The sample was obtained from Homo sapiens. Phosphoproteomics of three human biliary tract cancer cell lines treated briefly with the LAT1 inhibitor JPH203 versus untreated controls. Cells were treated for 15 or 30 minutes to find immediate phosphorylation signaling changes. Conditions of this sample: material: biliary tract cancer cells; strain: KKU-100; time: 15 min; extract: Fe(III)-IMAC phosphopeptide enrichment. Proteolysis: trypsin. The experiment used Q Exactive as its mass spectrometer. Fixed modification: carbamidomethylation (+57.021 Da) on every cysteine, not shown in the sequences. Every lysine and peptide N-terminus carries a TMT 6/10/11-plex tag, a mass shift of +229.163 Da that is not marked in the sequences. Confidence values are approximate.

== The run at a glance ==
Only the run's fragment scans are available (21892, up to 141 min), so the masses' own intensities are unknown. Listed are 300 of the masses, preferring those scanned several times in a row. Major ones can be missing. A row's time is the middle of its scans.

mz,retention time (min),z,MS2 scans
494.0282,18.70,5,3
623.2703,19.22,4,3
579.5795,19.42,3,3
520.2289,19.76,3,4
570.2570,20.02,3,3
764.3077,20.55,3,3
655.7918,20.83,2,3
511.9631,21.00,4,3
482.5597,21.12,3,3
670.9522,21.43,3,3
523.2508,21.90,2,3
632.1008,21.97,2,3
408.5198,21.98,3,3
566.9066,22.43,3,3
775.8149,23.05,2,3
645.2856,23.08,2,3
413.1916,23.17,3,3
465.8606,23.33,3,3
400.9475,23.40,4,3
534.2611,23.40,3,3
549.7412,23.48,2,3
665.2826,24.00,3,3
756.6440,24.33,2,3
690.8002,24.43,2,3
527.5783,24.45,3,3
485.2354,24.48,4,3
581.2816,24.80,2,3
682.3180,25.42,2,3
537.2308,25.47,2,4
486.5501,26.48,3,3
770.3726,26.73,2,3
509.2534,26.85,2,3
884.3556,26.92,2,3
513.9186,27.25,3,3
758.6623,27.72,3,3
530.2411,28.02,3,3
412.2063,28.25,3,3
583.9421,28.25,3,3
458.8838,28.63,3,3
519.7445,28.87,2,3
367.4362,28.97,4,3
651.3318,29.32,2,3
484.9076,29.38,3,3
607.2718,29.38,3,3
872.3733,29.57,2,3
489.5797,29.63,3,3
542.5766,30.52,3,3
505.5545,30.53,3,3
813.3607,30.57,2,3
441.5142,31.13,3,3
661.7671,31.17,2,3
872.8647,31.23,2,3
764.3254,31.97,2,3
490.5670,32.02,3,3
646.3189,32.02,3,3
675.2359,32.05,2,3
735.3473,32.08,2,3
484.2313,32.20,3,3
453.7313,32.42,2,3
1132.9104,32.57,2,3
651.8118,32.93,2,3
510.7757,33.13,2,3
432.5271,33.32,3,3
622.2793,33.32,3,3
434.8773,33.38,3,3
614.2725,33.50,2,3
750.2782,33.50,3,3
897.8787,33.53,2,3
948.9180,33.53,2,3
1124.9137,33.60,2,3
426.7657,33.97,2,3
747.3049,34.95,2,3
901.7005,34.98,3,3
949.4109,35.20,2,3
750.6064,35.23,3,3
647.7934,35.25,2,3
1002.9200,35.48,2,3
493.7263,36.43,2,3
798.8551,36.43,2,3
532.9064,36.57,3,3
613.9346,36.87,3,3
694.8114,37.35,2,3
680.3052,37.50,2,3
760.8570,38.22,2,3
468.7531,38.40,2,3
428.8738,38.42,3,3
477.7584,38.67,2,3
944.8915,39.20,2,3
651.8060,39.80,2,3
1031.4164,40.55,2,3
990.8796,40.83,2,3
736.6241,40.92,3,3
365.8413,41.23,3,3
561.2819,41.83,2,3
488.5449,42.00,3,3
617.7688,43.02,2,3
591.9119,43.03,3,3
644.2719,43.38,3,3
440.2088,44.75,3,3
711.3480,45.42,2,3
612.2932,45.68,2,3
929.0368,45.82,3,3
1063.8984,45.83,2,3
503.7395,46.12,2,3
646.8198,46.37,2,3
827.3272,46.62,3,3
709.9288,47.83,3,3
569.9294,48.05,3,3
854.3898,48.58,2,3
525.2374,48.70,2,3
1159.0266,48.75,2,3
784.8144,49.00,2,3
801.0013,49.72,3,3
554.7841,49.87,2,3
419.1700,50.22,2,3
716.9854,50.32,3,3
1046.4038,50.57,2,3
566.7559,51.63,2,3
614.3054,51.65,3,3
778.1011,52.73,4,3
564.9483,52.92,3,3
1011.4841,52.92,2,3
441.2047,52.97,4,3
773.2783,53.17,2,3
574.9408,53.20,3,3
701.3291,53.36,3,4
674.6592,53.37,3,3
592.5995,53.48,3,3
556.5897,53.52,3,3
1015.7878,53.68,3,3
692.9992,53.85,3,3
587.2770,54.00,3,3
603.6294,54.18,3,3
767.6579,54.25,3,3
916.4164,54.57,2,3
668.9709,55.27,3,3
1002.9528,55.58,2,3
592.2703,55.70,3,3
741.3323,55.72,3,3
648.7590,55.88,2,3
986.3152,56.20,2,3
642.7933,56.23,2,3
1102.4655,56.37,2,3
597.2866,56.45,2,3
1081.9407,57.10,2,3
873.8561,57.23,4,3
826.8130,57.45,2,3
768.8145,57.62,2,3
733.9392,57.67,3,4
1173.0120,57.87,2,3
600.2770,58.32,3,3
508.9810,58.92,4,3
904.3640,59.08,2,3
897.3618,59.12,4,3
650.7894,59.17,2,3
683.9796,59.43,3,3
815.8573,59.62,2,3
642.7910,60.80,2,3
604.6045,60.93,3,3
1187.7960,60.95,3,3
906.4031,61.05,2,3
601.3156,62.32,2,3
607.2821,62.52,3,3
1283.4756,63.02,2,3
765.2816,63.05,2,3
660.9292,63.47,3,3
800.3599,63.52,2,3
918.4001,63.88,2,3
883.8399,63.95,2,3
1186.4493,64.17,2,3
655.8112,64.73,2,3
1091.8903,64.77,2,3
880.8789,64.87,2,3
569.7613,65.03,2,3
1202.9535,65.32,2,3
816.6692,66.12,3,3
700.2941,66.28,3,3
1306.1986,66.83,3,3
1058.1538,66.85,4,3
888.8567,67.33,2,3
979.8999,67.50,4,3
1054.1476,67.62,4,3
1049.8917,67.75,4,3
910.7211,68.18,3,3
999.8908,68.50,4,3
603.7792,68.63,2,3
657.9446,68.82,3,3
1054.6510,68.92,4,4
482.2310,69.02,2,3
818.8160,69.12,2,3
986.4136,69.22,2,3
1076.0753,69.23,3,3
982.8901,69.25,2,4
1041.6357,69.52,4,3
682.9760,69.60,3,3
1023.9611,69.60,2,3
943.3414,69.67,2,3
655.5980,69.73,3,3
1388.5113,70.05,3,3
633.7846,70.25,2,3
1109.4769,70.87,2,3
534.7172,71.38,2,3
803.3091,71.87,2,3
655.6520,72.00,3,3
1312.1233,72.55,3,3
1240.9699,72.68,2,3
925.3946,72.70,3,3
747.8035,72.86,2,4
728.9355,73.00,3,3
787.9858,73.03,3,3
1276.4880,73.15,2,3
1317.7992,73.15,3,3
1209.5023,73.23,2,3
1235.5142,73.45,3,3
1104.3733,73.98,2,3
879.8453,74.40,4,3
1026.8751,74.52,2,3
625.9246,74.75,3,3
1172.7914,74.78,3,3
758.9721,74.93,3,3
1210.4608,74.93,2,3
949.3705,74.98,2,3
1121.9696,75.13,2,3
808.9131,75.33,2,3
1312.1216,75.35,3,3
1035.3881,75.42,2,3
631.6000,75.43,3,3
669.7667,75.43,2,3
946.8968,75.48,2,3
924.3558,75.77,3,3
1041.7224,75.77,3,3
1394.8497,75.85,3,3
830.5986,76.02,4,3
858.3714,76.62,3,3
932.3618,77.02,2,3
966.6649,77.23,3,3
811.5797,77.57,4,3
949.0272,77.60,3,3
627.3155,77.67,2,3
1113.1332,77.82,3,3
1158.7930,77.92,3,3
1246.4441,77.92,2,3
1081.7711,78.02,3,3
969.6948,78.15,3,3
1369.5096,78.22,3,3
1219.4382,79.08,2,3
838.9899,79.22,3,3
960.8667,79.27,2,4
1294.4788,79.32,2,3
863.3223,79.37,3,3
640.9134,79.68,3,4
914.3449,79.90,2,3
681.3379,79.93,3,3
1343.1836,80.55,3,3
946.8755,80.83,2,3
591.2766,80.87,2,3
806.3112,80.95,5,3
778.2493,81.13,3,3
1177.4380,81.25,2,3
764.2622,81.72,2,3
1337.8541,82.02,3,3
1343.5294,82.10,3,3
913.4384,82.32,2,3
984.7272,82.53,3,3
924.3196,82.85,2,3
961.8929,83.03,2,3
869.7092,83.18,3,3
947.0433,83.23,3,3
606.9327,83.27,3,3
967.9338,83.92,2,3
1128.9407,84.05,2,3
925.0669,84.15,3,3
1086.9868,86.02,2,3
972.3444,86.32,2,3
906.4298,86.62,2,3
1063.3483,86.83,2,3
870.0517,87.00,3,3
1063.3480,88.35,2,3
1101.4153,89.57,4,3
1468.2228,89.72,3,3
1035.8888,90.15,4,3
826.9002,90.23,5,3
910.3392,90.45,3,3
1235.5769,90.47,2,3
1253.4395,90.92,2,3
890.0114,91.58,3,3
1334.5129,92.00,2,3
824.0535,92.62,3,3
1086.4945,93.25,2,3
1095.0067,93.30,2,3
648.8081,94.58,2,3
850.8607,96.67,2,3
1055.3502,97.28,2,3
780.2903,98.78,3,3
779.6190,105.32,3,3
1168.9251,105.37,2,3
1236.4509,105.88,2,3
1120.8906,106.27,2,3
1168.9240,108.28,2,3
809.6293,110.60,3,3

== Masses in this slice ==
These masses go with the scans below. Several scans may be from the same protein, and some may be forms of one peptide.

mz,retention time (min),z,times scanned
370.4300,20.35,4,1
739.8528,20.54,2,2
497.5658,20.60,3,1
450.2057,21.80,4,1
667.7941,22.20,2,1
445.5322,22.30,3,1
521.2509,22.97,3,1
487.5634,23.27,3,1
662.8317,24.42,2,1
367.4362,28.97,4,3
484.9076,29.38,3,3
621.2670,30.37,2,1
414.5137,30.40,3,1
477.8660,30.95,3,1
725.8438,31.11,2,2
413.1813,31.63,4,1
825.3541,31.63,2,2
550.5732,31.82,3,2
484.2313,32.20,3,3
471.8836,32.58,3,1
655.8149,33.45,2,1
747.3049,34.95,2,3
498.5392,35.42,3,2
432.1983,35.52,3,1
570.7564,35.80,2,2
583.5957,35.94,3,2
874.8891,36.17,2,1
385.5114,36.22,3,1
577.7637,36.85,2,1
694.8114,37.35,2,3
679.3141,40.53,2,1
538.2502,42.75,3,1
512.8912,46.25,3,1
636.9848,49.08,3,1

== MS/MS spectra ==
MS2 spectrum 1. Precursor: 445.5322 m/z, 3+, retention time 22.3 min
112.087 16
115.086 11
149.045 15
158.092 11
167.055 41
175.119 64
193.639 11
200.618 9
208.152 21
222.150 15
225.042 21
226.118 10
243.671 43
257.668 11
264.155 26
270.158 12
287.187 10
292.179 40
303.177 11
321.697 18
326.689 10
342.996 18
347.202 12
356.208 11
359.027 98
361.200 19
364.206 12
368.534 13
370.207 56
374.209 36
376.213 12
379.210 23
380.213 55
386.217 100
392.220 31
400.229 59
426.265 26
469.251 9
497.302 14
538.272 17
Rank 1: RGAS[+79.9663]SS[+79.9663]PQR
Posterior probability: 80%
Next best: RGASS[+79.9663]S[+79.9663]PQR [10%]; RGAS[+79.9663]S[+79.9663]SPQR [5%]
What each peak is, taking the likeliest candidate: 112.09 imm. R-NH3 | 158.09 y1-NH3 | 175.12 y1 | 193.64 b1++ | 200.62 y3++ | 222.15 b2++ | 257.67 b3++ | 292.18 b4-H3PO4++ | 303.18 y2 | 400.23 y3 | 426.27 b2-NH3 | 469.25 y4-H3PO4 | 497.30 b3-NH3

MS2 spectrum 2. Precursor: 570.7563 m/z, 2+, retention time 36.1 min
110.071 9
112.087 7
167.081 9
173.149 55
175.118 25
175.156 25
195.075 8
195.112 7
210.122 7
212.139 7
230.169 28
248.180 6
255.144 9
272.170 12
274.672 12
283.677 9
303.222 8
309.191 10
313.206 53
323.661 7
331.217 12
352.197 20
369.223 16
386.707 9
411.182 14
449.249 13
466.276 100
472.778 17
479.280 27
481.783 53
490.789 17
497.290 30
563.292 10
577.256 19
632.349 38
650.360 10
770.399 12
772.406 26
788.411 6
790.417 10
Rank 1: T[+79.9663]PS[+79.9663]PPPR
Posterior probability: 99%
What each peak is: 112.09 imm. R-NH3 | 175.12 y1 | 230.17 intact tag | 255.14 y2-NH3 | 272.17 y2 | 352.20 y3-NH3 | 369.22 y3 | 411.18 b1 | 449.25 y4-NH3 | 466.28 y4 | 577.26 b3-H3PO4 | 632.35 y6-H3PO4

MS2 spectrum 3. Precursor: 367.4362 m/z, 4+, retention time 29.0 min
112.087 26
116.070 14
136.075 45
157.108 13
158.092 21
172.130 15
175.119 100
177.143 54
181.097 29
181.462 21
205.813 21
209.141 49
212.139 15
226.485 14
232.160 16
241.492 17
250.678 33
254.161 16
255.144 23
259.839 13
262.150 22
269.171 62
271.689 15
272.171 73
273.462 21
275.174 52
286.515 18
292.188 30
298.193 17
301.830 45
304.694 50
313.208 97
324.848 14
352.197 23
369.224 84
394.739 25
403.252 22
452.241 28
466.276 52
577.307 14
Rank 1: RRT[+79.9663]PT[+79.9663]PPPR
Posterior probability: 99%
What each peak is: 112.09 imm. R-NH3 | 157.11 y1-H2O | 158.09 y1-NH3 | 175.12 y1 | 181.46 b2+++ | 254.16 y2-H2O | 255.14 y2-NH3 | 271.69 b2++ | 272.17 y2 | 313.21 b3-H3PO4++ | 352.20 y3-NH3 | 369.22 y3 | 452.24 b5-H3PO4++ | 466.28 y4

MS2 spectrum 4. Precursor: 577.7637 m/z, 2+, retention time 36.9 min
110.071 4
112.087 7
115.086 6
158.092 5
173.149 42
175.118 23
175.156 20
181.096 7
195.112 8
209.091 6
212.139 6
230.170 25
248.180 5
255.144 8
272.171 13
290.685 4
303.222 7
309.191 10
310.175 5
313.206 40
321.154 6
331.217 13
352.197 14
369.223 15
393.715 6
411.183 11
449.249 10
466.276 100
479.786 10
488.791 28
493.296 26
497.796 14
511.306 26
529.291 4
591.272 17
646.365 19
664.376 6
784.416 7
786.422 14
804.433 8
Against scan 3, this peptide measures about 312.20 Da lighter. The peaks in common include that scan's y1, y2, y3 and y4.
Rank 1: T[+79.9663]PT[+79.9663]PPPR
Posterior probability: 99%
What each peak is: 112.09 imm. R-NH3 | 158.09 y1-NH3 | 175.12 y1 | 230.17 intact tag | 255.14 y2-NH3 | 272.17 y2 | 352.20 y3-NH3 | 369.22 y3 | 411.18 b1 | 449.25 y4-NH3 | 466.28 y4 | 591.27 b3-H3PO4 | 646.37 y6-H3PO4

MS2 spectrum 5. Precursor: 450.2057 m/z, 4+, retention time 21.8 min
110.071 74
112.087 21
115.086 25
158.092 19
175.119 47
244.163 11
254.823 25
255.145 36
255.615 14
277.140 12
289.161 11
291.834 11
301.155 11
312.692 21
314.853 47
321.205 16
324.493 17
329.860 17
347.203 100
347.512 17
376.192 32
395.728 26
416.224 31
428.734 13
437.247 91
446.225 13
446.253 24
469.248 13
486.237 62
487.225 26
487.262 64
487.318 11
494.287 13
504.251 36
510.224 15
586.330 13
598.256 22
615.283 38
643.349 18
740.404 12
Rank 1: TRHS[+79.9663]PT[+79.9663]PQQSNR
Posterior probability: 99%
What each peak is: 110.07 imm. H | 112.09 imm. R-NH3 | 158.09 y1-NH3 | 175.12 y1 | 244.16 b2++ | 289.16 y2 | 312.69 b3++ | 347.20 b4-H3PO4++ | 376.19 y3 | 395.73 b5-H3PO4++ | 486.24 y4-H2O | 487.23 y4-NH3 | 487.32 b2 | 504.25 y4 | 615.28 y5-NH3

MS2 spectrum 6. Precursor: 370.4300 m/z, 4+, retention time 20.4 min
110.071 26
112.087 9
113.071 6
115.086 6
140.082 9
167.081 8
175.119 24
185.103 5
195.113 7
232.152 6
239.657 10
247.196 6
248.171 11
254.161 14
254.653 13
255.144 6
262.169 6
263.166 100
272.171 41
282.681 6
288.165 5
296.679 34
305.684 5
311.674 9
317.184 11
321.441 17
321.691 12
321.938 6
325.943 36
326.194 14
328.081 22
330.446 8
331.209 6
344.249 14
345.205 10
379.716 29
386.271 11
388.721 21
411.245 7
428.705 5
Rank 1: RHS[+79.9663]PS[+79.9663]PRPR
Posterior probability: 99%
What each peak is: 110.07 imm. H | 112.09 imm. R-NH3 | 175.12 y1 | 254.16 y2-H2O | 254.65 y4-NH3++ | 255.14 y2-NH3 | 262.17 b2++ | 263.17 y4++ | 272.17 y2 | 296.68 b3-H3PO4++ | 345.21 b4-H3PO4++ | 386.27 b1 | 411.25 y3-NH3 | 428.71 b5-H3PO4++

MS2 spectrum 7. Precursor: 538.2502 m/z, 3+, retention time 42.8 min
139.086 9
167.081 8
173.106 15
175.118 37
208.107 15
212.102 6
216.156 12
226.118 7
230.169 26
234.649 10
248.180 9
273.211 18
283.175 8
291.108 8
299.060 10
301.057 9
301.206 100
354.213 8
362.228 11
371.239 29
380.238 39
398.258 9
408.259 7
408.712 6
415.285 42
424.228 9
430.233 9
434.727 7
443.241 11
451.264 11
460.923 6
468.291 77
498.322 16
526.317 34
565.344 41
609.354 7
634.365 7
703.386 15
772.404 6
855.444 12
Rank 1: APQT[+79.9663]SSS[+79.9663]PPPVR
Posterior probability: 35%
Next best: APQTSS[+79.9663]S[+79.9663]PPPVR [30%]; APQTS[+79.9663]SS[+79.9663]PPPVR [25%]
What each peak is, taking the likeliest candidate: 175.12 y1 | 226.12 int(PQ) | 230.17 intact tag | 234.65 y4++ | 273.21 a1 | 283.18 y5++ | 301.21 b1 | 354.21 y3-NH3 | 371.24 y3 | 398.26 b2 | 451.26 y4-NH3 | 468.29 y4 | 498.32 a3 | 526.32 b3 | 565.34 y5 | 609.35 b4-H3PO4 | 634.37 y6-H3PO4

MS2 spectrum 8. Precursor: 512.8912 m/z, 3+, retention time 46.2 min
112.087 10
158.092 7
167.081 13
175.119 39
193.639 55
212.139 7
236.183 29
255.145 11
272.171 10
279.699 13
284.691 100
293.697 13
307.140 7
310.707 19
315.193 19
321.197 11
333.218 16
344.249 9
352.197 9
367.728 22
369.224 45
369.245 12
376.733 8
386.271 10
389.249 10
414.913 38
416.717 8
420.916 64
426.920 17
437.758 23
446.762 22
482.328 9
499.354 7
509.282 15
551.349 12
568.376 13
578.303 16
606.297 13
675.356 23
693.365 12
Rank 1: RLS[+79.9663]PS[+79.9663]AS[+79.9663]PPR
Posterior probability: 98%
What each peak is: 112.09 imm. R-NH3 | 158.09 y1-NH3 | 175.12 y1 | 193.64 b1++ | 255.15 y2-NH3 | 272.17 y2 | 284.69 b3-H3PO4++ | 333.22 b4-H3PO4++ | 352.20 y3-NH3 | 369.22 y3 | 386.27 b1 | 416.72 b5-H3PO4++ | 482.33 b2-NH3 | 499.35 b2 | 509.28 y5-H3PO4 | 568.38 b3-H3PO4

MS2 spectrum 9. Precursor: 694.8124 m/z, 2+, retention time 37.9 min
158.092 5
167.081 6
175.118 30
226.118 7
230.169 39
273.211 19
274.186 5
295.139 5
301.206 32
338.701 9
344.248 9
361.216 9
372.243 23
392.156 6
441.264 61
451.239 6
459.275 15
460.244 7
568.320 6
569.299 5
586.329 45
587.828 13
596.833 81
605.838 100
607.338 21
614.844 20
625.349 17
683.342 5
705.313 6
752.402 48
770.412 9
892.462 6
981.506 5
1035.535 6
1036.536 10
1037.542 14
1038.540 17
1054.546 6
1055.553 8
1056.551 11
Rank 1: AAS[+79.9663]PS[+79.9663]PQSVR
Posterior probability: 99%
What each peak is: 158.09 y1-NH3 | 175.12 y1 | 226.12 int(PQ) | 230.17 intact tag | 273.21 a1 | 274.19 y2 | 301.21 b1 | 344.25 a2 | 361.22 y3 | 372.24 b2 | 441.26 b3-H3PO4 | 568.32 y5-H2O | 569.30 y5-NH3 | 586.33 y5 | 705.31 b5-H3PO4 | 752.40 y7-H3PO4

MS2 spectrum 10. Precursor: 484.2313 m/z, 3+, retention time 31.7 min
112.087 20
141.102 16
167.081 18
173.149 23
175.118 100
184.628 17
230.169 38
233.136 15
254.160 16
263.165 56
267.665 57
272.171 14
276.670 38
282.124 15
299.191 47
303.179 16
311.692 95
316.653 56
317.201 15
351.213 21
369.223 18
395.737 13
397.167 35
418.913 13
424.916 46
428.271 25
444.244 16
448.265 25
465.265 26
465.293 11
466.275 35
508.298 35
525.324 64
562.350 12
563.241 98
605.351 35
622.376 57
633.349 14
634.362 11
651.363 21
Rank 1: S[+79.9663]PS[+79.9663]PAPPPRR
Posterior probability: 99%
What each peak is: 112.09 imm. R-NH3 | 175.12 y1 | 230.17 intact tag | 254.16 int(PR) | 263.17 y4++ | 303.18 y5-NH3++ | 311.69 y5++ | 351.21 int(PPR) | 395.74 y7++ | 397.17 b1 | 428.27 y3 | 448.27 int(PPPR) | 508.30 y4-NH3 | 525.32 y4 | 563.24 b3-H3PO4 | 605.35 y5-NH3 | 622.38 y5

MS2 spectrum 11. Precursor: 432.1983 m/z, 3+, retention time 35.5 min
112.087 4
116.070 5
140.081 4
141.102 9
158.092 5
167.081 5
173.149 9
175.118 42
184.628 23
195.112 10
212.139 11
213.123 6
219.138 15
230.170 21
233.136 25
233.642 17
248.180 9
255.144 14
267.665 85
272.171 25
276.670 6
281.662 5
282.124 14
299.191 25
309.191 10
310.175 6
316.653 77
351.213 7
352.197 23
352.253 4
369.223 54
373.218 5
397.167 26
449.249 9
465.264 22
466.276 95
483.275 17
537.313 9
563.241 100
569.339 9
Relative to scan 10, this peptide measures about 156.10 Da lighter. Recurring here: scan 10's b1 and y1. Moved by the same mass, divided by the ion's charge: that scan's y3 to 272.17 (y2 here), y4 to 369.22 (y3 here), y5 to 466.28 (y4 here), y5++ to 233.64 (y4++ here).
Rank 1: S[+79.9663]PS[+79.9663]PAPPPR
Posterior probability: 99%
What each peak is: 112.09 imm. R-NH3 | 158.09 y1-NH3 | 175.12 y1 | 195.11 int(PP) | 230.17 intact tag | 233.64 y4++ | 255.14 y2-NH3 | 272.17 y2 | 351.21 y3-H2O | 352.20 y3-NH3 | 369.22 y3 | 397.17 b1 | 449.25 y4-NH3 | 466.28 y4 | 537.31 y5 | 563.24 b3-H3PO4

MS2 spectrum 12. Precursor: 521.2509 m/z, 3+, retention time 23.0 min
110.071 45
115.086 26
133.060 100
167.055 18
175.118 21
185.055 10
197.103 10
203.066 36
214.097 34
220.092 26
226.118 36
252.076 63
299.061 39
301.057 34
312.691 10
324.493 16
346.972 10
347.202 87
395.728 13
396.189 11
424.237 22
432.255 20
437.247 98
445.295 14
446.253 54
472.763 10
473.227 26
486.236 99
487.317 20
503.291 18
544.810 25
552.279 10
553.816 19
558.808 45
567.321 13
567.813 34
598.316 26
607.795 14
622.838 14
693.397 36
Rank 1: unidentified

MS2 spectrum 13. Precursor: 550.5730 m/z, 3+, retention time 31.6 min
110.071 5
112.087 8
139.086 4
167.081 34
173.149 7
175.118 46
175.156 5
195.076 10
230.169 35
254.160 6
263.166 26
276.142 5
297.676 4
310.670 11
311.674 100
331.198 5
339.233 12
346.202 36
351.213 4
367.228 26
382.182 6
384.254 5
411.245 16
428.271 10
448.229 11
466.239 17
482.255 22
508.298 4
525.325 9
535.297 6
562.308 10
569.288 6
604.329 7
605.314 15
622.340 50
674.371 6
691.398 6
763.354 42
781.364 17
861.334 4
Rank 1: HDS[+79.9663]PDPS[+79.9663]PPRR
Posterior probability: 99%
What each peak is: 110.07 imm. H | 112.09 imm. R-NH3 | 175.12 y1 | 230.17 intact tag | 254.16 int(PR) | 263.17 y4++ | 276.14 b3-H3PO4++ | 297.68 y5-H3PO4++ | 339.23 a1 | 346.20 y6-H3PO4++ | 351.21 int(PPR) | 367.23 b1 | 382.18 b5-H3PO4++ | 411.25 y3-NH3 | 428.27 y3 | 482.26 b2 | 508.30 y4-NH3 | 525.33 y4 | 691.40 y6-H3PO4 | 763.35 b5-H3PO4 | 861.33 b5

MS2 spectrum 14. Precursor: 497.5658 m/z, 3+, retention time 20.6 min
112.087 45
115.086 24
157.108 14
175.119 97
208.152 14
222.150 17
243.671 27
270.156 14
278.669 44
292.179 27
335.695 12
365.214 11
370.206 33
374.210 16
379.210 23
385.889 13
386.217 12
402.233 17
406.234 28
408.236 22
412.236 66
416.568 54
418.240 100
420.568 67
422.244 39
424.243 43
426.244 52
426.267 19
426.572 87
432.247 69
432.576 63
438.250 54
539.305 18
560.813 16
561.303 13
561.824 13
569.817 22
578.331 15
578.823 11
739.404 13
Rank 1: RGAS[+79.9663]SS[+79.9663]PQRR
Posterior probability: 80%
Next best: RGASS[+79.9663]S[+79.9663]PQRR [15%]; RGAS[+79.9663]S[+79.9663]SPQRR [5%]
What each peak is, taking the likeliest candidate: 112.09 imm. R-NH3 | 157.11 y1-H2O | 175.12 y1 | 222.15 b2++ | 270.16 y4-NH3++ | 278.67 y4++ | 292.18 b4-H3PO4++ | 335.70 b5-H3PO4++ | 426.27 b2-NH3 | 539.31 y4-NH3

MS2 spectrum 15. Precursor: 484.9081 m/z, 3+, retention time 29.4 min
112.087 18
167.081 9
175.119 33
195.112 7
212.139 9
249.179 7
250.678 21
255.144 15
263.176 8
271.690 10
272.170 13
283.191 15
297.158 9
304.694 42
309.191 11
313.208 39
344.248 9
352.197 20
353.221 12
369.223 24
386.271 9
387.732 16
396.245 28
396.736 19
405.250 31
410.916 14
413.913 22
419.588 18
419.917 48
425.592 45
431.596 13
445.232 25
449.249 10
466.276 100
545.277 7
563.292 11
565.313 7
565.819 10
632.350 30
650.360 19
Against scan 2, the neutral mass is about 312.20 Da heavier. Shared peaks include that scan's y1, y2, y3 and y4.
Rank 1: RRT[+79.9663]PS[+79.9663]PPPR
Posterior probability: 99%
What each peak is: 112.09 imm. R-NH3 | 175.12 y1 | 195.11 int(PP) | 255.14 y2-NH3 | 263.18 b2-NH3++ | 271.69 b2++ | 272.17 y2 | 313.21 b3-H3PO4++ | 352.20 y3-NH3 | 369.22 y3 | 386.27 b1 | 445.23 b5-H3PO4++ | 449.25 y4-NH3 | 466.28 y4 | 632.35 y6-H3PO4

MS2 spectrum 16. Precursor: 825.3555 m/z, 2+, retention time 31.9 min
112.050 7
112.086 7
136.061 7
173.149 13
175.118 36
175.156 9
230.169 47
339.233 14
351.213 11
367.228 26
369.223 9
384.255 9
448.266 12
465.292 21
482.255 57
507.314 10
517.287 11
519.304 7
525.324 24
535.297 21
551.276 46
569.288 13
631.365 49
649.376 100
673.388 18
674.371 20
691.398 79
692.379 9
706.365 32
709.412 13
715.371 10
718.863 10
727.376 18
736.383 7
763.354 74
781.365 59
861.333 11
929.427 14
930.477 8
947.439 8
Same neutral mass as scan 13, at another charge and at about the same time. The peaks in common include that scan's b1, b2, b5, y1 and y4.
Rank 1: HDS[+79.9663]PDPS[+79.9663]PPRR
Posterior probability: 99%
What each peak is: 112.09 imm. R-NH3 | 175.12 y1 | 230.17 intact tag | 339.23 a1 | 351.21 int(PPR) | 367.23 b1 | 482.26 b2 | 507.31 y4-H2O | 525.32 y4 | 551.28 b3-H3PO4 | 691.40 y6-H3PO4 | 763.35 b5-H3PO4 | 861.33 b5

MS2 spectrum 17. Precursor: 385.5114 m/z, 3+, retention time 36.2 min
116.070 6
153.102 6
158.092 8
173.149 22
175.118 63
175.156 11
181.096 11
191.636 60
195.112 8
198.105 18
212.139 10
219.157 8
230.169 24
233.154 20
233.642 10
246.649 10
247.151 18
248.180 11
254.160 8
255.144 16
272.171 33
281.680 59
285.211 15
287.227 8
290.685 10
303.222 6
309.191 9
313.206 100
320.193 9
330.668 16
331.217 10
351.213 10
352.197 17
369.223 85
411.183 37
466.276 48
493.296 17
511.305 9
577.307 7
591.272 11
The same neutral mass as scan 4, in a different charge state. Recurring here: scan 4's b1, y1, y2, y3 and y4.
Rank 1: T[+79.9663]PT[+79.9663]PPPR
Posterior probability: 99%
What each peak is: 158.09 y1-NH3 | 175.12 y1 | 230.17 intact tag | 233.64 y4++ | 254.16 y2-H2O | 255.14 y2-NH3 | 272.17 y2 | 351.21 y3-H2O | 352.20 y3-NH3 | 369.22 y3 | 411.18 b1 | 466.28 y4 | 591.27 b3-H3PO4

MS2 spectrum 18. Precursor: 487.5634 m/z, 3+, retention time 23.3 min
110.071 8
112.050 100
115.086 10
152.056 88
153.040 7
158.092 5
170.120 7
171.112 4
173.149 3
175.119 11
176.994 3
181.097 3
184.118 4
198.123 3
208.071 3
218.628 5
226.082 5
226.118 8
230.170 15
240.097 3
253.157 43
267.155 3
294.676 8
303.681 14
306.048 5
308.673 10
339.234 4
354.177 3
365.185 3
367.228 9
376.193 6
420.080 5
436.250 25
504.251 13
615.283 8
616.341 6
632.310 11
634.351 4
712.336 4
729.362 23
Compared with scan 5, the neutral mass is about 337.13 Da lighter. Shared peaks include that scan's y1, y3 and y4.
Rank 1: HS[+79.9663]PTPQQSNR
Posterior probability: 90%
What each peak is: 110.07 imm. H | 158.09 y1-NH3 | 175.12 y1 | 184.12 b1++ | 218.63 b2-H3PO4++ | 230.17 intact tag | 267.16 b3-H3PO4++ | 339.23 a1 | 354.18 int(PQQ) | 365.19 y6++ | 367.23 b1 | 376.19 y3 | 436.25 b2-H3PO4 | 504.25 y4 | 615.28 y5-NH3 | 632.31 y5 | 634.35 b4-H3PO4 | 712.34 y6-NH3 | 729.36 y6

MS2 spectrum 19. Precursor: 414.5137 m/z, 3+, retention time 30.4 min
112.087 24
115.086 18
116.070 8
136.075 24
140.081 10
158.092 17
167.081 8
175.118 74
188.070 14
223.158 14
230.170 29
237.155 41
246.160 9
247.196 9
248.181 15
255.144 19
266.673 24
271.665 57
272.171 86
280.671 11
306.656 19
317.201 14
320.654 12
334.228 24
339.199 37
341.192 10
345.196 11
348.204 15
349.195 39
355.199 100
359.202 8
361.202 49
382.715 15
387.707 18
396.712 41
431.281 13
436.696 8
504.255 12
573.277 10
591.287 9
Rank 1: SRS[+79.9663]YS[+79.9663]PR
Posterior probability: 90%
Next best: S[+79.9663]RSYS[+79.9663]PR [5%]
What each peak is, taking the likeliest candidate: 112.09 imm. R-NH3 | 136.08 imm. Y | 158.09 y1-NH3 | 175.12 y1 | 230.17 intact tag | 237.16 b2++ | 255.14 y2-NH3 | 271.67 b3-H3PO4++ | 272.17 y2 | 317.20 b1 | 320.65 b3++ | 341.19 y3-H3PO4 | 436.70 b5-H3PO4++ | 504.26 y4-H3PO4

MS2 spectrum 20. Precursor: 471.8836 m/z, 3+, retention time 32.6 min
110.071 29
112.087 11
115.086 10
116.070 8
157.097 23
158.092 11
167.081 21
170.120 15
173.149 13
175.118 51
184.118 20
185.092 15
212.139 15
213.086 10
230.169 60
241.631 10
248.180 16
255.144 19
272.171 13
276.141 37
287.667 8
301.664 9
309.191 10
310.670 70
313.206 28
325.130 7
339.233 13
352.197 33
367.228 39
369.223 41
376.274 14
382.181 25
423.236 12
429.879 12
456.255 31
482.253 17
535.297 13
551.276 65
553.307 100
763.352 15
Compared with scan 16, this peptide measures about 236.07 Da lighter. Shared peaks include that scan's b1, b2 and y1.
Rank 1: HDS[+79.9663]PDPSPPR
Posterior probability: 99%
What each peak is: 110.07 imm. H | 112.09 imm. R-NH3 | 157.10 int(PS-CO) | 158.09 y1-NH3 | 167.08 int(PS-H2O) | 175.12 y1 | 184.12 b1++ | 185.09 int(PS) | 213.09 int(PD) | 230.17 intact tag | 241.63 b2++ | 255.14 y2-NH3 | 272.17 y2 | 276.14 b3-H3PO4++ | 325.13 b3++ | 339.23 a1 | 352.20 y3-NH3 | 367.23 b1 | 369.22 y3 | 382.18 b5-H3PO4++ | 456.26 y4 | 482.25 b2 | 535.30 y5-H2O | 551.28 b3-H3PO4 | 553.31 y5 | 763.35 b5-H3PO4

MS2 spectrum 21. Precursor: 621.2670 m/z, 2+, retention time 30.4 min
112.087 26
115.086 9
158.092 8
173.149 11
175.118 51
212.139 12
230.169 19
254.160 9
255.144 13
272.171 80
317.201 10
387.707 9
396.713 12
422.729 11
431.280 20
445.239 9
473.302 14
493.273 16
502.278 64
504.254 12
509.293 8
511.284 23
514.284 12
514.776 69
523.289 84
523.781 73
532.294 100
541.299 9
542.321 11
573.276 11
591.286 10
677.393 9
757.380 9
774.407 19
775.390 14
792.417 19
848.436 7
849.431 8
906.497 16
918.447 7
Same neutral mass as scan 19, at another charge and at about the same time. Recurring here: that scan's b1, y1 and y2.
Rank 1: SRS[+79.9663]YS[+79.9663]PR
Posterior probability: 80%
Next best: SRSY[+79.9663]S[+79.9663]PR [10%]; S[+79.9663]RSYS[+79.9663]PR [5%]
What each peak is, taking the likeliest candidate: 112.09 imm. R-NH3 | 158.09 y1-NH3 | 175.12 y1 | 230.17 intact tag | 254.16 y2-H2O | 255.14 y2-NH3 | 272.17 y2 | 317.20 b1 | 473.30 b2 | 504.25 y4-H3PO4 | 542.32 b3-H3PO4

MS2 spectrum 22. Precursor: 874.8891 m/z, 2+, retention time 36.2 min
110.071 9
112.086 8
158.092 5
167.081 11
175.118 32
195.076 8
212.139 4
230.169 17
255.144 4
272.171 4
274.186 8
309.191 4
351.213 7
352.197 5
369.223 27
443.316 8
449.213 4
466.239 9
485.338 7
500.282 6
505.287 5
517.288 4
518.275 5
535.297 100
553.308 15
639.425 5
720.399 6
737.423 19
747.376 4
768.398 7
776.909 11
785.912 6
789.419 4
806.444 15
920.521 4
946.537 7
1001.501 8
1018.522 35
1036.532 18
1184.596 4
Compared with scan 20, this peptide measures about 335.13 Da heavier. The peaks in common include scan 20's y1, y2 and y3.
Rank 1: VRHDS[+79.9663]PDPS[+79.9663]PPR
Posterior probability: 99%
What each peak is: 110.07 imm. H | 112.09 imm. R-NH3 | 158.09 y1-NH3 | 175.12 y1 | 230.17 intact tag | 255.14 y2-NH3 | 272.17 y2 | 351.21 y3-H2O | 352.20 y3-NH3 | 369.22 y3 | 485.34 b2 | 535.30 y5-H3PO4 | 720.40 b4-NH3 | 737.42 b4 | 747.38 y7-H3PO4 | 806.44 b5-H3PO4 | 1018.52 b7-H3PO4

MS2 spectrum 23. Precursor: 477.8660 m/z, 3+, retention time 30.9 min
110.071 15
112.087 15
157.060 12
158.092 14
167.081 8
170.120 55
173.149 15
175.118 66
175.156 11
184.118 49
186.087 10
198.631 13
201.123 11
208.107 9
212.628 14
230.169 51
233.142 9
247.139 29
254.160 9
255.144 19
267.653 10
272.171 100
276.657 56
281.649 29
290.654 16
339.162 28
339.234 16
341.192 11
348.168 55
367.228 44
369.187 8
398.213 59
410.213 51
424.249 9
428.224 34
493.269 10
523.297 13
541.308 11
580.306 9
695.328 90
Rank 1: HGS[+79.9663]SDISS[+79.9663]PR
Posterior probability: 80%
Next best: HGSS[+79.9663]DISS[+79.9663]PR [15%]
What each peak is, taking the likeliest candidate: 110.07 imm. H | 112.09 imm. R-NH3 | 158.09 y1-NH3 | 175.12 y1 | 184.12 b1++ | 201.12 int(IS) | 212.63 b2++ | 230.17 intact tag | 247.14 b3-H3PO4++ | 254.16 y2-H2O | 255.14 y2-NH3 | 272.17 y2 | 290.65 b4-H3PO4++ | 339.23 a1 | 341.19 y3-H3PO4 | 348.17 b5-H3PO4++ | 367.23 b1 | 424.25 b2 | 428.22 y4-H3PO4 | 493.27 b3-H3PO4 | 541.31 y5-H3PO4 | 580.31 b4-H3PO4 | 695.33 b5-H3PO4

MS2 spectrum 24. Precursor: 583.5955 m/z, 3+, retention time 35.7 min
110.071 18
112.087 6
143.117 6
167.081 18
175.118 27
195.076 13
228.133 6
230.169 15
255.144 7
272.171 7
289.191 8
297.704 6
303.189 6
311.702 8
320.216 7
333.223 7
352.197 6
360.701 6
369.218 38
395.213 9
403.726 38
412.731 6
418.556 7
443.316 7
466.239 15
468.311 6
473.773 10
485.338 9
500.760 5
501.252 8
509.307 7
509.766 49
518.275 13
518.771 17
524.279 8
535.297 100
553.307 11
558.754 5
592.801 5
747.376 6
Same neutral mass as scan 22, at another charge and at about the same time. The peaks in common include scan 22's b2, y1 and y2.
Rank 1: VRHDS[+79.9663]PDPS[+79.9663]PPR
Posterior probability: 99%
What each peak is: 110.07 imm. H | 112.09 imm. R-NH3 | 175.12 y1 | 230.17 intact tag | 255.14 y2-NH3 | 272.17 y2 | 303.19 b3-NH3++ | 311.70 b3++ | 352.20 y3-NH3 | 360.70 b4-NH3++ | 403.73 b5-H3PO4++ | 468.31 b2-NH3 | 485.34 b2 | 509.77 b7-H3PO4++ | 535.30 y5-H3PO4 | 558.75 b7++ | 747.38 y7-H3PO4

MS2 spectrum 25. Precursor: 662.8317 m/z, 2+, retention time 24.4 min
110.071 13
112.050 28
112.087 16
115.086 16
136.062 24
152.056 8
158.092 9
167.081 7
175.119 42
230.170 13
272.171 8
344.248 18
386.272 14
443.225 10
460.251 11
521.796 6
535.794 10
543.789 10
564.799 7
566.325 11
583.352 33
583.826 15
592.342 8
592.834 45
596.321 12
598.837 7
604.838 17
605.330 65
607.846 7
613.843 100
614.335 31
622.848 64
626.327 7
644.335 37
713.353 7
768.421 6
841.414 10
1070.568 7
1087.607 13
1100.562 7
Rank 1: RQS[+79.9663]PSPSTR
Posterior probability: 98%
What each peak is: 112.09 imm. R-NH3 | 158.09 y1-NH3 | 175.12 y1 | 230.17 intact tag | 386.27 b1 | 443.23 y4-NH3 | 460.25 y4 | 583.35 b3-H3PO4 | 613.84 p-H3PO4++ | 626.33 y6-H2O | 644.34 y6 | 713.35 y7-H3PO4 | 841.41 y8-H3PO4

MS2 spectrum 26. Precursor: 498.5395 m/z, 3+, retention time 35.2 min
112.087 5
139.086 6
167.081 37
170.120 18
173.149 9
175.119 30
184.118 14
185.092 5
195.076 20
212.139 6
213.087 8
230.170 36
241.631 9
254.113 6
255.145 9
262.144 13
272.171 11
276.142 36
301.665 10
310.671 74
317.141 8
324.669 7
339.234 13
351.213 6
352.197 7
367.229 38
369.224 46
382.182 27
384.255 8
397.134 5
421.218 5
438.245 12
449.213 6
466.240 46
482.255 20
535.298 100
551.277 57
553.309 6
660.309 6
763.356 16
Against scan 20, the neutral mass is about 79.97 Da heavier. The peaks in common include scan 20's b1, b1++, b2, b2++, y1, y2 and y3.
Rank 1: HDS[+79.9663]PDPS[+79.9663]PPR
Posterior probability: 99%
What each peak is: 112.09 imm. R-NH3 | 175.12 y1 | 184.12 b1++ | 185.09 int(PD-CO) | 213.09 int(PD) | 230.17 intact tag | 241.63 b2++ | 255.15 y2-NH3 | 272.17 y2 | 276.14 b3-H3PO4++ | 317.14 y5++ | 324.67 b4-H3PO4++ | 339.23 a1 | 351.21 y3-H2O | 352.20 y3-NH3 | 367.23 b1 | 369.22 y3 | 382.18 b5-H3PO4++ | 438.25 y4-H3PO4 | 482.26 b2 | 535.30 y5-H3PO4 | 551.28 b3-H3PO4 | 763.36 b5-H3PO4

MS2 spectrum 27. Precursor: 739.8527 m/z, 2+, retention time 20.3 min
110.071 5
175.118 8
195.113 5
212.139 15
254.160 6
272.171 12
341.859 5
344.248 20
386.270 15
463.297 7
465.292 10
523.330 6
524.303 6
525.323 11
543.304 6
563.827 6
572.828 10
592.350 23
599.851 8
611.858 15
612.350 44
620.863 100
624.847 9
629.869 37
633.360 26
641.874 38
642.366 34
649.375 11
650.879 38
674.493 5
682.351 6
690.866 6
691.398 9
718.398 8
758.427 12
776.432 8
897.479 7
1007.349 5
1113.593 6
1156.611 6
The same neutral mass as scan 6, in a different charge state and at about the same time. The peaks in common include scan 6's b1, y1 and y2.
Rank 1: RHS[+79.9663]PS[+79.9663]PRPR
Posterior probability: 99%
What each peak is: 110.07 imm. H | 175.12 y1 | 254.16 y2-H2O | 272.17 y2 | 386.27 b1 | 523.33 b2 | 525.32 y4 | 592.35 b3-H3PO4 | 690.87 p-H3PO4++ | 691.40 y6-H3PO4

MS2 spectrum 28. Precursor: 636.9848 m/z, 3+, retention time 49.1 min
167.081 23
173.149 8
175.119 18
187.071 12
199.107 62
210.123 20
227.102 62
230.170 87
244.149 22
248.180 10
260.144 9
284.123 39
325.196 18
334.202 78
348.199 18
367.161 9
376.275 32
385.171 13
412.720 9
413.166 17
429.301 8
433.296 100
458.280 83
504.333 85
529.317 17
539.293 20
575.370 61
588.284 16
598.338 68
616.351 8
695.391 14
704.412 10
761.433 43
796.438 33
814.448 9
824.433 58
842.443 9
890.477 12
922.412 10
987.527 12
Rank 1: no reliable match

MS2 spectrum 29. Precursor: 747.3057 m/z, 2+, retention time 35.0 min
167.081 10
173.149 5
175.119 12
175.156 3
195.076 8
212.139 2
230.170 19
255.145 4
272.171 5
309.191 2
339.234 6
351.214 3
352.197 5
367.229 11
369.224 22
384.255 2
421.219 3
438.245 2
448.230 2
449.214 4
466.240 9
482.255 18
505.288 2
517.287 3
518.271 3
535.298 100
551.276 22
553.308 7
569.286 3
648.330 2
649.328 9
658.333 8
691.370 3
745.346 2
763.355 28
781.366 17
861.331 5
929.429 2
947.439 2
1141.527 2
The same neutral mass as scan 26, at another charge and at about the same time. Recurring here: scan 26's b1, b2, y1, y2 and y3.
Rank 1: HDS[+79.9663]PDPS[+79.9663]PPR
Posterior probability: 99%
What each peak is: 175.12 y1 | 230.17 intact tag | 255.15 y2-NH3 | 272.17 y2 | 339.23 a1 | 351.21 y3-H2O | 352.20 y3-NH3 | 367.23 b1 | 369.22 y3 | 438.25 y4-H3PO4 | 482.26 b2 | 535.30 y5-H3PO4 | 551.28 b3-H3PO4 | 648.33 b4-H3PO4 | 763.36 b5-H3PO4 | 861.33 b5

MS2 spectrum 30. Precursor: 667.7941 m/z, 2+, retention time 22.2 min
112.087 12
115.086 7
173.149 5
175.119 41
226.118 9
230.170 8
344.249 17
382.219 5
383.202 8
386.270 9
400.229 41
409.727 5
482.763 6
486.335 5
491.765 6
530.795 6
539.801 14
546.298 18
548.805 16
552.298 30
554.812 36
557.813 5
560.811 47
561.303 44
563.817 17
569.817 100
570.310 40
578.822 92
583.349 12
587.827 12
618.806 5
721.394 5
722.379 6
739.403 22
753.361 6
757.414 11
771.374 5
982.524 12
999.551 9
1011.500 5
Rank 1: RGAS[+79.9663]SS[+79.9663]PQR
Posterior probability: 70%
Next best: RGASS[+79.9663]S[+79.9663]PQR [25%]
What each peak is, taking the likeliest candidate: 112.09 imm. R-NH3 | 175.12 y1 | 230.17 intact tag | 382.22 y3-H2O | 383.20 y3-NH3 | 386.27 b1 | 400.23 y3 | 486.34 a3 | 583.35 b4-H3PO4 | 618.81 p-H3PO4++

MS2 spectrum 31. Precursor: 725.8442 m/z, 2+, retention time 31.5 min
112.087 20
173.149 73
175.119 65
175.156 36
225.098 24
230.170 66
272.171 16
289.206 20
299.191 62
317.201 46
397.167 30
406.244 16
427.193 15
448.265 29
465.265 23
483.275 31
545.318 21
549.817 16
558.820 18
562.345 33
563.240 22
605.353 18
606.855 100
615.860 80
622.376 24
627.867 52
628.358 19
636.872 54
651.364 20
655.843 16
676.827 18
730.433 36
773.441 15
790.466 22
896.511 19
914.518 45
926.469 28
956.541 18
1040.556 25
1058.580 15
Same neutral mass as scan 10, at another charge and at about the same time. Shared peaks include that scan's b1, y1 and y5.
Rank 1: S[+79.9663]PS[+79.9663]PAPPPRR
Posterior probability: 90%
What each peak is: 112.09 imm. R-NH3 | 175.12 y1 | 230.17 intact tag | 397.17 b1 | 563.24 b3-H3PO4 | 605.35 y5-NH3 | 622.38 y5 | 773.44 y7-NH3 | 790.47 y7 | 956.54 y9-H3PO4

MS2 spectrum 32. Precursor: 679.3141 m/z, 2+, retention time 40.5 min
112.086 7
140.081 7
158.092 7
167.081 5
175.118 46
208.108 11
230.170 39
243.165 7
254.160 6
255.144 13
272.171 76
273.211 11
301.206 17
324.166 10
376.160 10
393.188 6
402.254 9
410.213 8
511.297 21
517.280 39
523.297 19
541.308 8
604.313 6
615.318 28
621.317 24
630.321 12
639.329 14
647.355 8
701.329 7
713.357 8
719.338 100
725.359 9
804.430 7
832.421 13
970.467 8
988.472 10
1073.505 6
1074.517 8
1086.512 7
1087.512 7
Rank 1: ATDSDLSS[+79.9663]PR
Posterior probability: 95%
What each peak is: 112.09 imm. R-NH3 | 158.09 y1-NH3 | 175.12 y1 | 230.17 intact tag | 254.16 y2-H2O | 255.14 y2-NH3 | 272.17 y2 | 273.21 a1 | 301.21 b1 | 402.25 b2 | 517.28 b3 | 541.31 y5-H3PO4 | 604.31 b4 | 630.32 p-H3PO4++ | 701.33 b5-H2O | 719.34 b5 | 804.43 a6 | 832.42 b6 | 988.47 b8-H3PO4

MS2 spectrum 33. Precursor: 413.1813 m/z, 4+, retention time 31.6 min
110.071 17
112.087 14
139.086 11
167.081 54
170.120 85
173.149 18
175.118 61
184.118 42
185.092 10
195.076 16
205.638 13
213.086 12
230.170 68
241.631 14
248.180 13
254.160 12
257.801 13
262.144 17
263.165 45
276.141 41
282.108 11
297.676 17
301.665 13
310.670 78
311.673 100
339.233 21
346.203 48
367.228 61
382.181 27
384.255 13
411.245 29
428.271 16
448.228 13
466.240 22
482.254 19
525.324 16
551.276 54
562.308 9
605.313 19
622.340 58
The same neutral mass as scan 16, in a different charge state and at about the same time. Recurring here: scan 16's b1, b2, y1 and y4.
Rank 1: HDS[+79.9663]PDPS[+79.9663]PPRR
Posterior probability: 99%
What each peak is: 110.07 imm. H | 112.09 imm. R-NH3 | 175.12 y1 | 184.12 b1++ | 185.09 int(PD-CO) | 213.09 int(PD) | 230.17 intact tag | 241.63 b2++ | 254.16 int(PR) | 263.17 y4++ | 276.14 b3-H3PO4++ | 297.68 y5-H3PO4++ | 339.23 a1 | 346.20 y6-H3PO4++ | 367.23 b1 | 382.18 b5-H3PO4++ | 411.25 y3-NH3 | 428.27 y3 | 482.25 b2 | 525.32 y4 | 551.28 b3-H3PO4

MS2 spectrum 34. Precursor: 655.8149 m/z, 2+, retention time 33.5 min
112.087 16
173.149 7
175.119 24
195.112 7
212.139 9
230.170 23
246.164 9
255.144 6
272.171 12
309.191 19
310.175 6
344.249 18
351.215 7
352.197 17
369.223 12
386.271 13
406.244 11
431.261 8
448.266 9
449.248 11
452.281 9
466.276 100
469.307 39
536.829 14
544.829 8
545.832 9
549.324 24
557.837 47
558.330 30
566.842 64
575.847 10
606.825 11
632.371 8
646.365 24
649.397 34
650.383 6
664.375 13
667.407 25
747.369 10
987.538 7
Compared with scan 3, this peptide measures about 156.10 Da lighter. The peaks in common include scan 3's y1, y2, y3 and y4.
Rank 1: RT[+79.9663]PT[+79.9663]PPPR
Posterior probability: 99%
What each peak is: 112.09 imm. R-NH3 | 175.12 y1 | 195.11 int(PP) | 230.17 intact tag | 255.14 y2-NH3 | 272.17 y2 | 351.22 y3-H2O | 352.20 y3-NH3 | 369.22 y3 | 386.27 b1 | 448.27 y4-H2O | 449.25 y4-NH3 | 466.28 y4 | 469.31 b2-H3PO4 | 606.83 p-H3PO4++ | 646.37 y6-H3PO4 | 747.37 b4-H3PO4

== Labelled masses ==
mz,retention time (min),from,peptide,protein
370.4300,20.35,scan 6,RHS[+79.9663]PS[+79.9663]PRPR,SRRM1
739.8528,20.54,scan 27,RHS[+79.9663]PS[+79.9663]PRPR,SRRM1
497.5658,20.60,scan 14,RGAS[+79.9663]SS[+79.9663]PQRR (site uncertain),SRRM1
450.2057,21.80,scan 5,TRHS[+79.9663]PT[+79.9663]PQQSNR,SRRM1
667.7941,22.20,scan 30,RGAS[+79.9663]SS[+79.9663]PQR (site uncertain),SRRM1
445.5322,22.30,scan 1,RGAS[+79.9663]SS[+79.9663]PQR (site uncertain),SRRM1
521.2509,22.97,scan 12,unknown,-
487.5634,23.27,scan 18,HS[+79.9663]PTPQQSNR,SRRM1
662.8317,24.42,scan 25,RQS[+79.9663]PSPSTR,SRRM1
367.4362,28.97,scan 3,RRT[+79.9663]PT[+79.9663]PPPR,SRRM1
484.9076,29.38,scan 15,RRT[+79.9663]PS[+79.9663]PPPR,SRRM1
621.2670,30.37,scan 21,SRS[+79.9663]YS[+79.9663]PR (site uncertain),SRRM1 (or a close relative)
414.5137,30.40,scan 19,SRS[+79.9663]YS[+79.9663]PR (site uncertain),SRRM1 (or a close relative)
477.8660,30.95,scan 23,HGS[+79.9663]SDISS[+79.9663]PR (site uncertain),BUD13
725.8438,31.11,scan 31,S[+79.9663]PS[+79.9663]PAPPPRR,SRRM1
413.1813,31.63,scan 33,HDS[+79.9663]PDPS[+79.9663]PPRR,BUD13
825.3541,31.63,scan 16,HDS[+79.9663]PDPS[+79.9663]PPRR,BUD13
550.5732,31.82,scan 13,HDS[+79.9663]PDPS[+79.9663]PPRR,BUD13
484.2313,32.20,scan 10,S[+79.9663]PS[+79.9663]PAPPPRR,SRRM1
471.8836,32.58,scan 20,HDS[+79.9663]PDPSPPR,BUD13
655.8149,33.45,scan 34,RT[+79.9663]PT[+79.9663]PPPR,SRRM1
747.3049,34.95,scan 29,HDS[+79.9663]PDPS[+79.9663]PPR,BUD13
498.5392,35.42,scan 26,HDS[+79.9663]PDPS[+79.9663]PPR,BUD13
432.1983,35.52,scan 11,S[+79.9663]PS[+79.9663]PAPPPR,SRRM1
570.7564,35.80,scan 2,T[+79.9663]PS[+79.9663]PPPR,SRRM1
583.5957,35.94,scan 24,VRHDS[+79.9663]PDPS[+79.9663]PPR,BUD13
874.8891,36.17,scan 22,VRHDS[+79.9663]PDPS[+79.9663]PPR,BUD13
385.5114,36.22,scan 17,T[+79.9663]PT[+79.9663]PPPR,SRRM1
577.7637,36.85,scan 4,T[+79.9663]PT[+79.9663]PPPR,SRRM1
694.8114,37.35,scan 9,AAS[+79.9663]PS[+79.9663]PQSVR,SRRM1
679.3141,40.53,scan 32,ATDSDLSS[+79.9663]PR,BUD13
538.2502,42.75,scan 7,APQT[+79.9663]SSS[+79.9663]PPPVR (site uncertain),SRRM1
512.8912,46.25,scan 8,RLS[+79.9663]PS[+79.9663]AS[+79.9663]PPR,SRRM1
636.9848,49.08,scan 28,unknown,-

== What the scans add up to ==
- Scans 1, 2, 3, 4, 5, 6, 7, 8, 9, 10, 11, 14, 15, 17, 18, 19, 21, 25, 27, 30, 31 and 34: 17 peptides of Serine/arginine repetitive matrix protein 1 (SRRM1, Q8IYB3). These scans cover residues 306-312, 387-396, 411-422, 560-587, 681-719 and 736-745 of its 904 residues. 1 of the peptides could also come from a close relative.
- Scans 13, 16, 20, 22, 23, 24, 26, 29, 32 and 33: 5 peptides of BUD13 homolog (BUD13, Q9BRD0). These scans cover residues 195-205, 218-229, 233-242 and 351-360 of its 619 residues.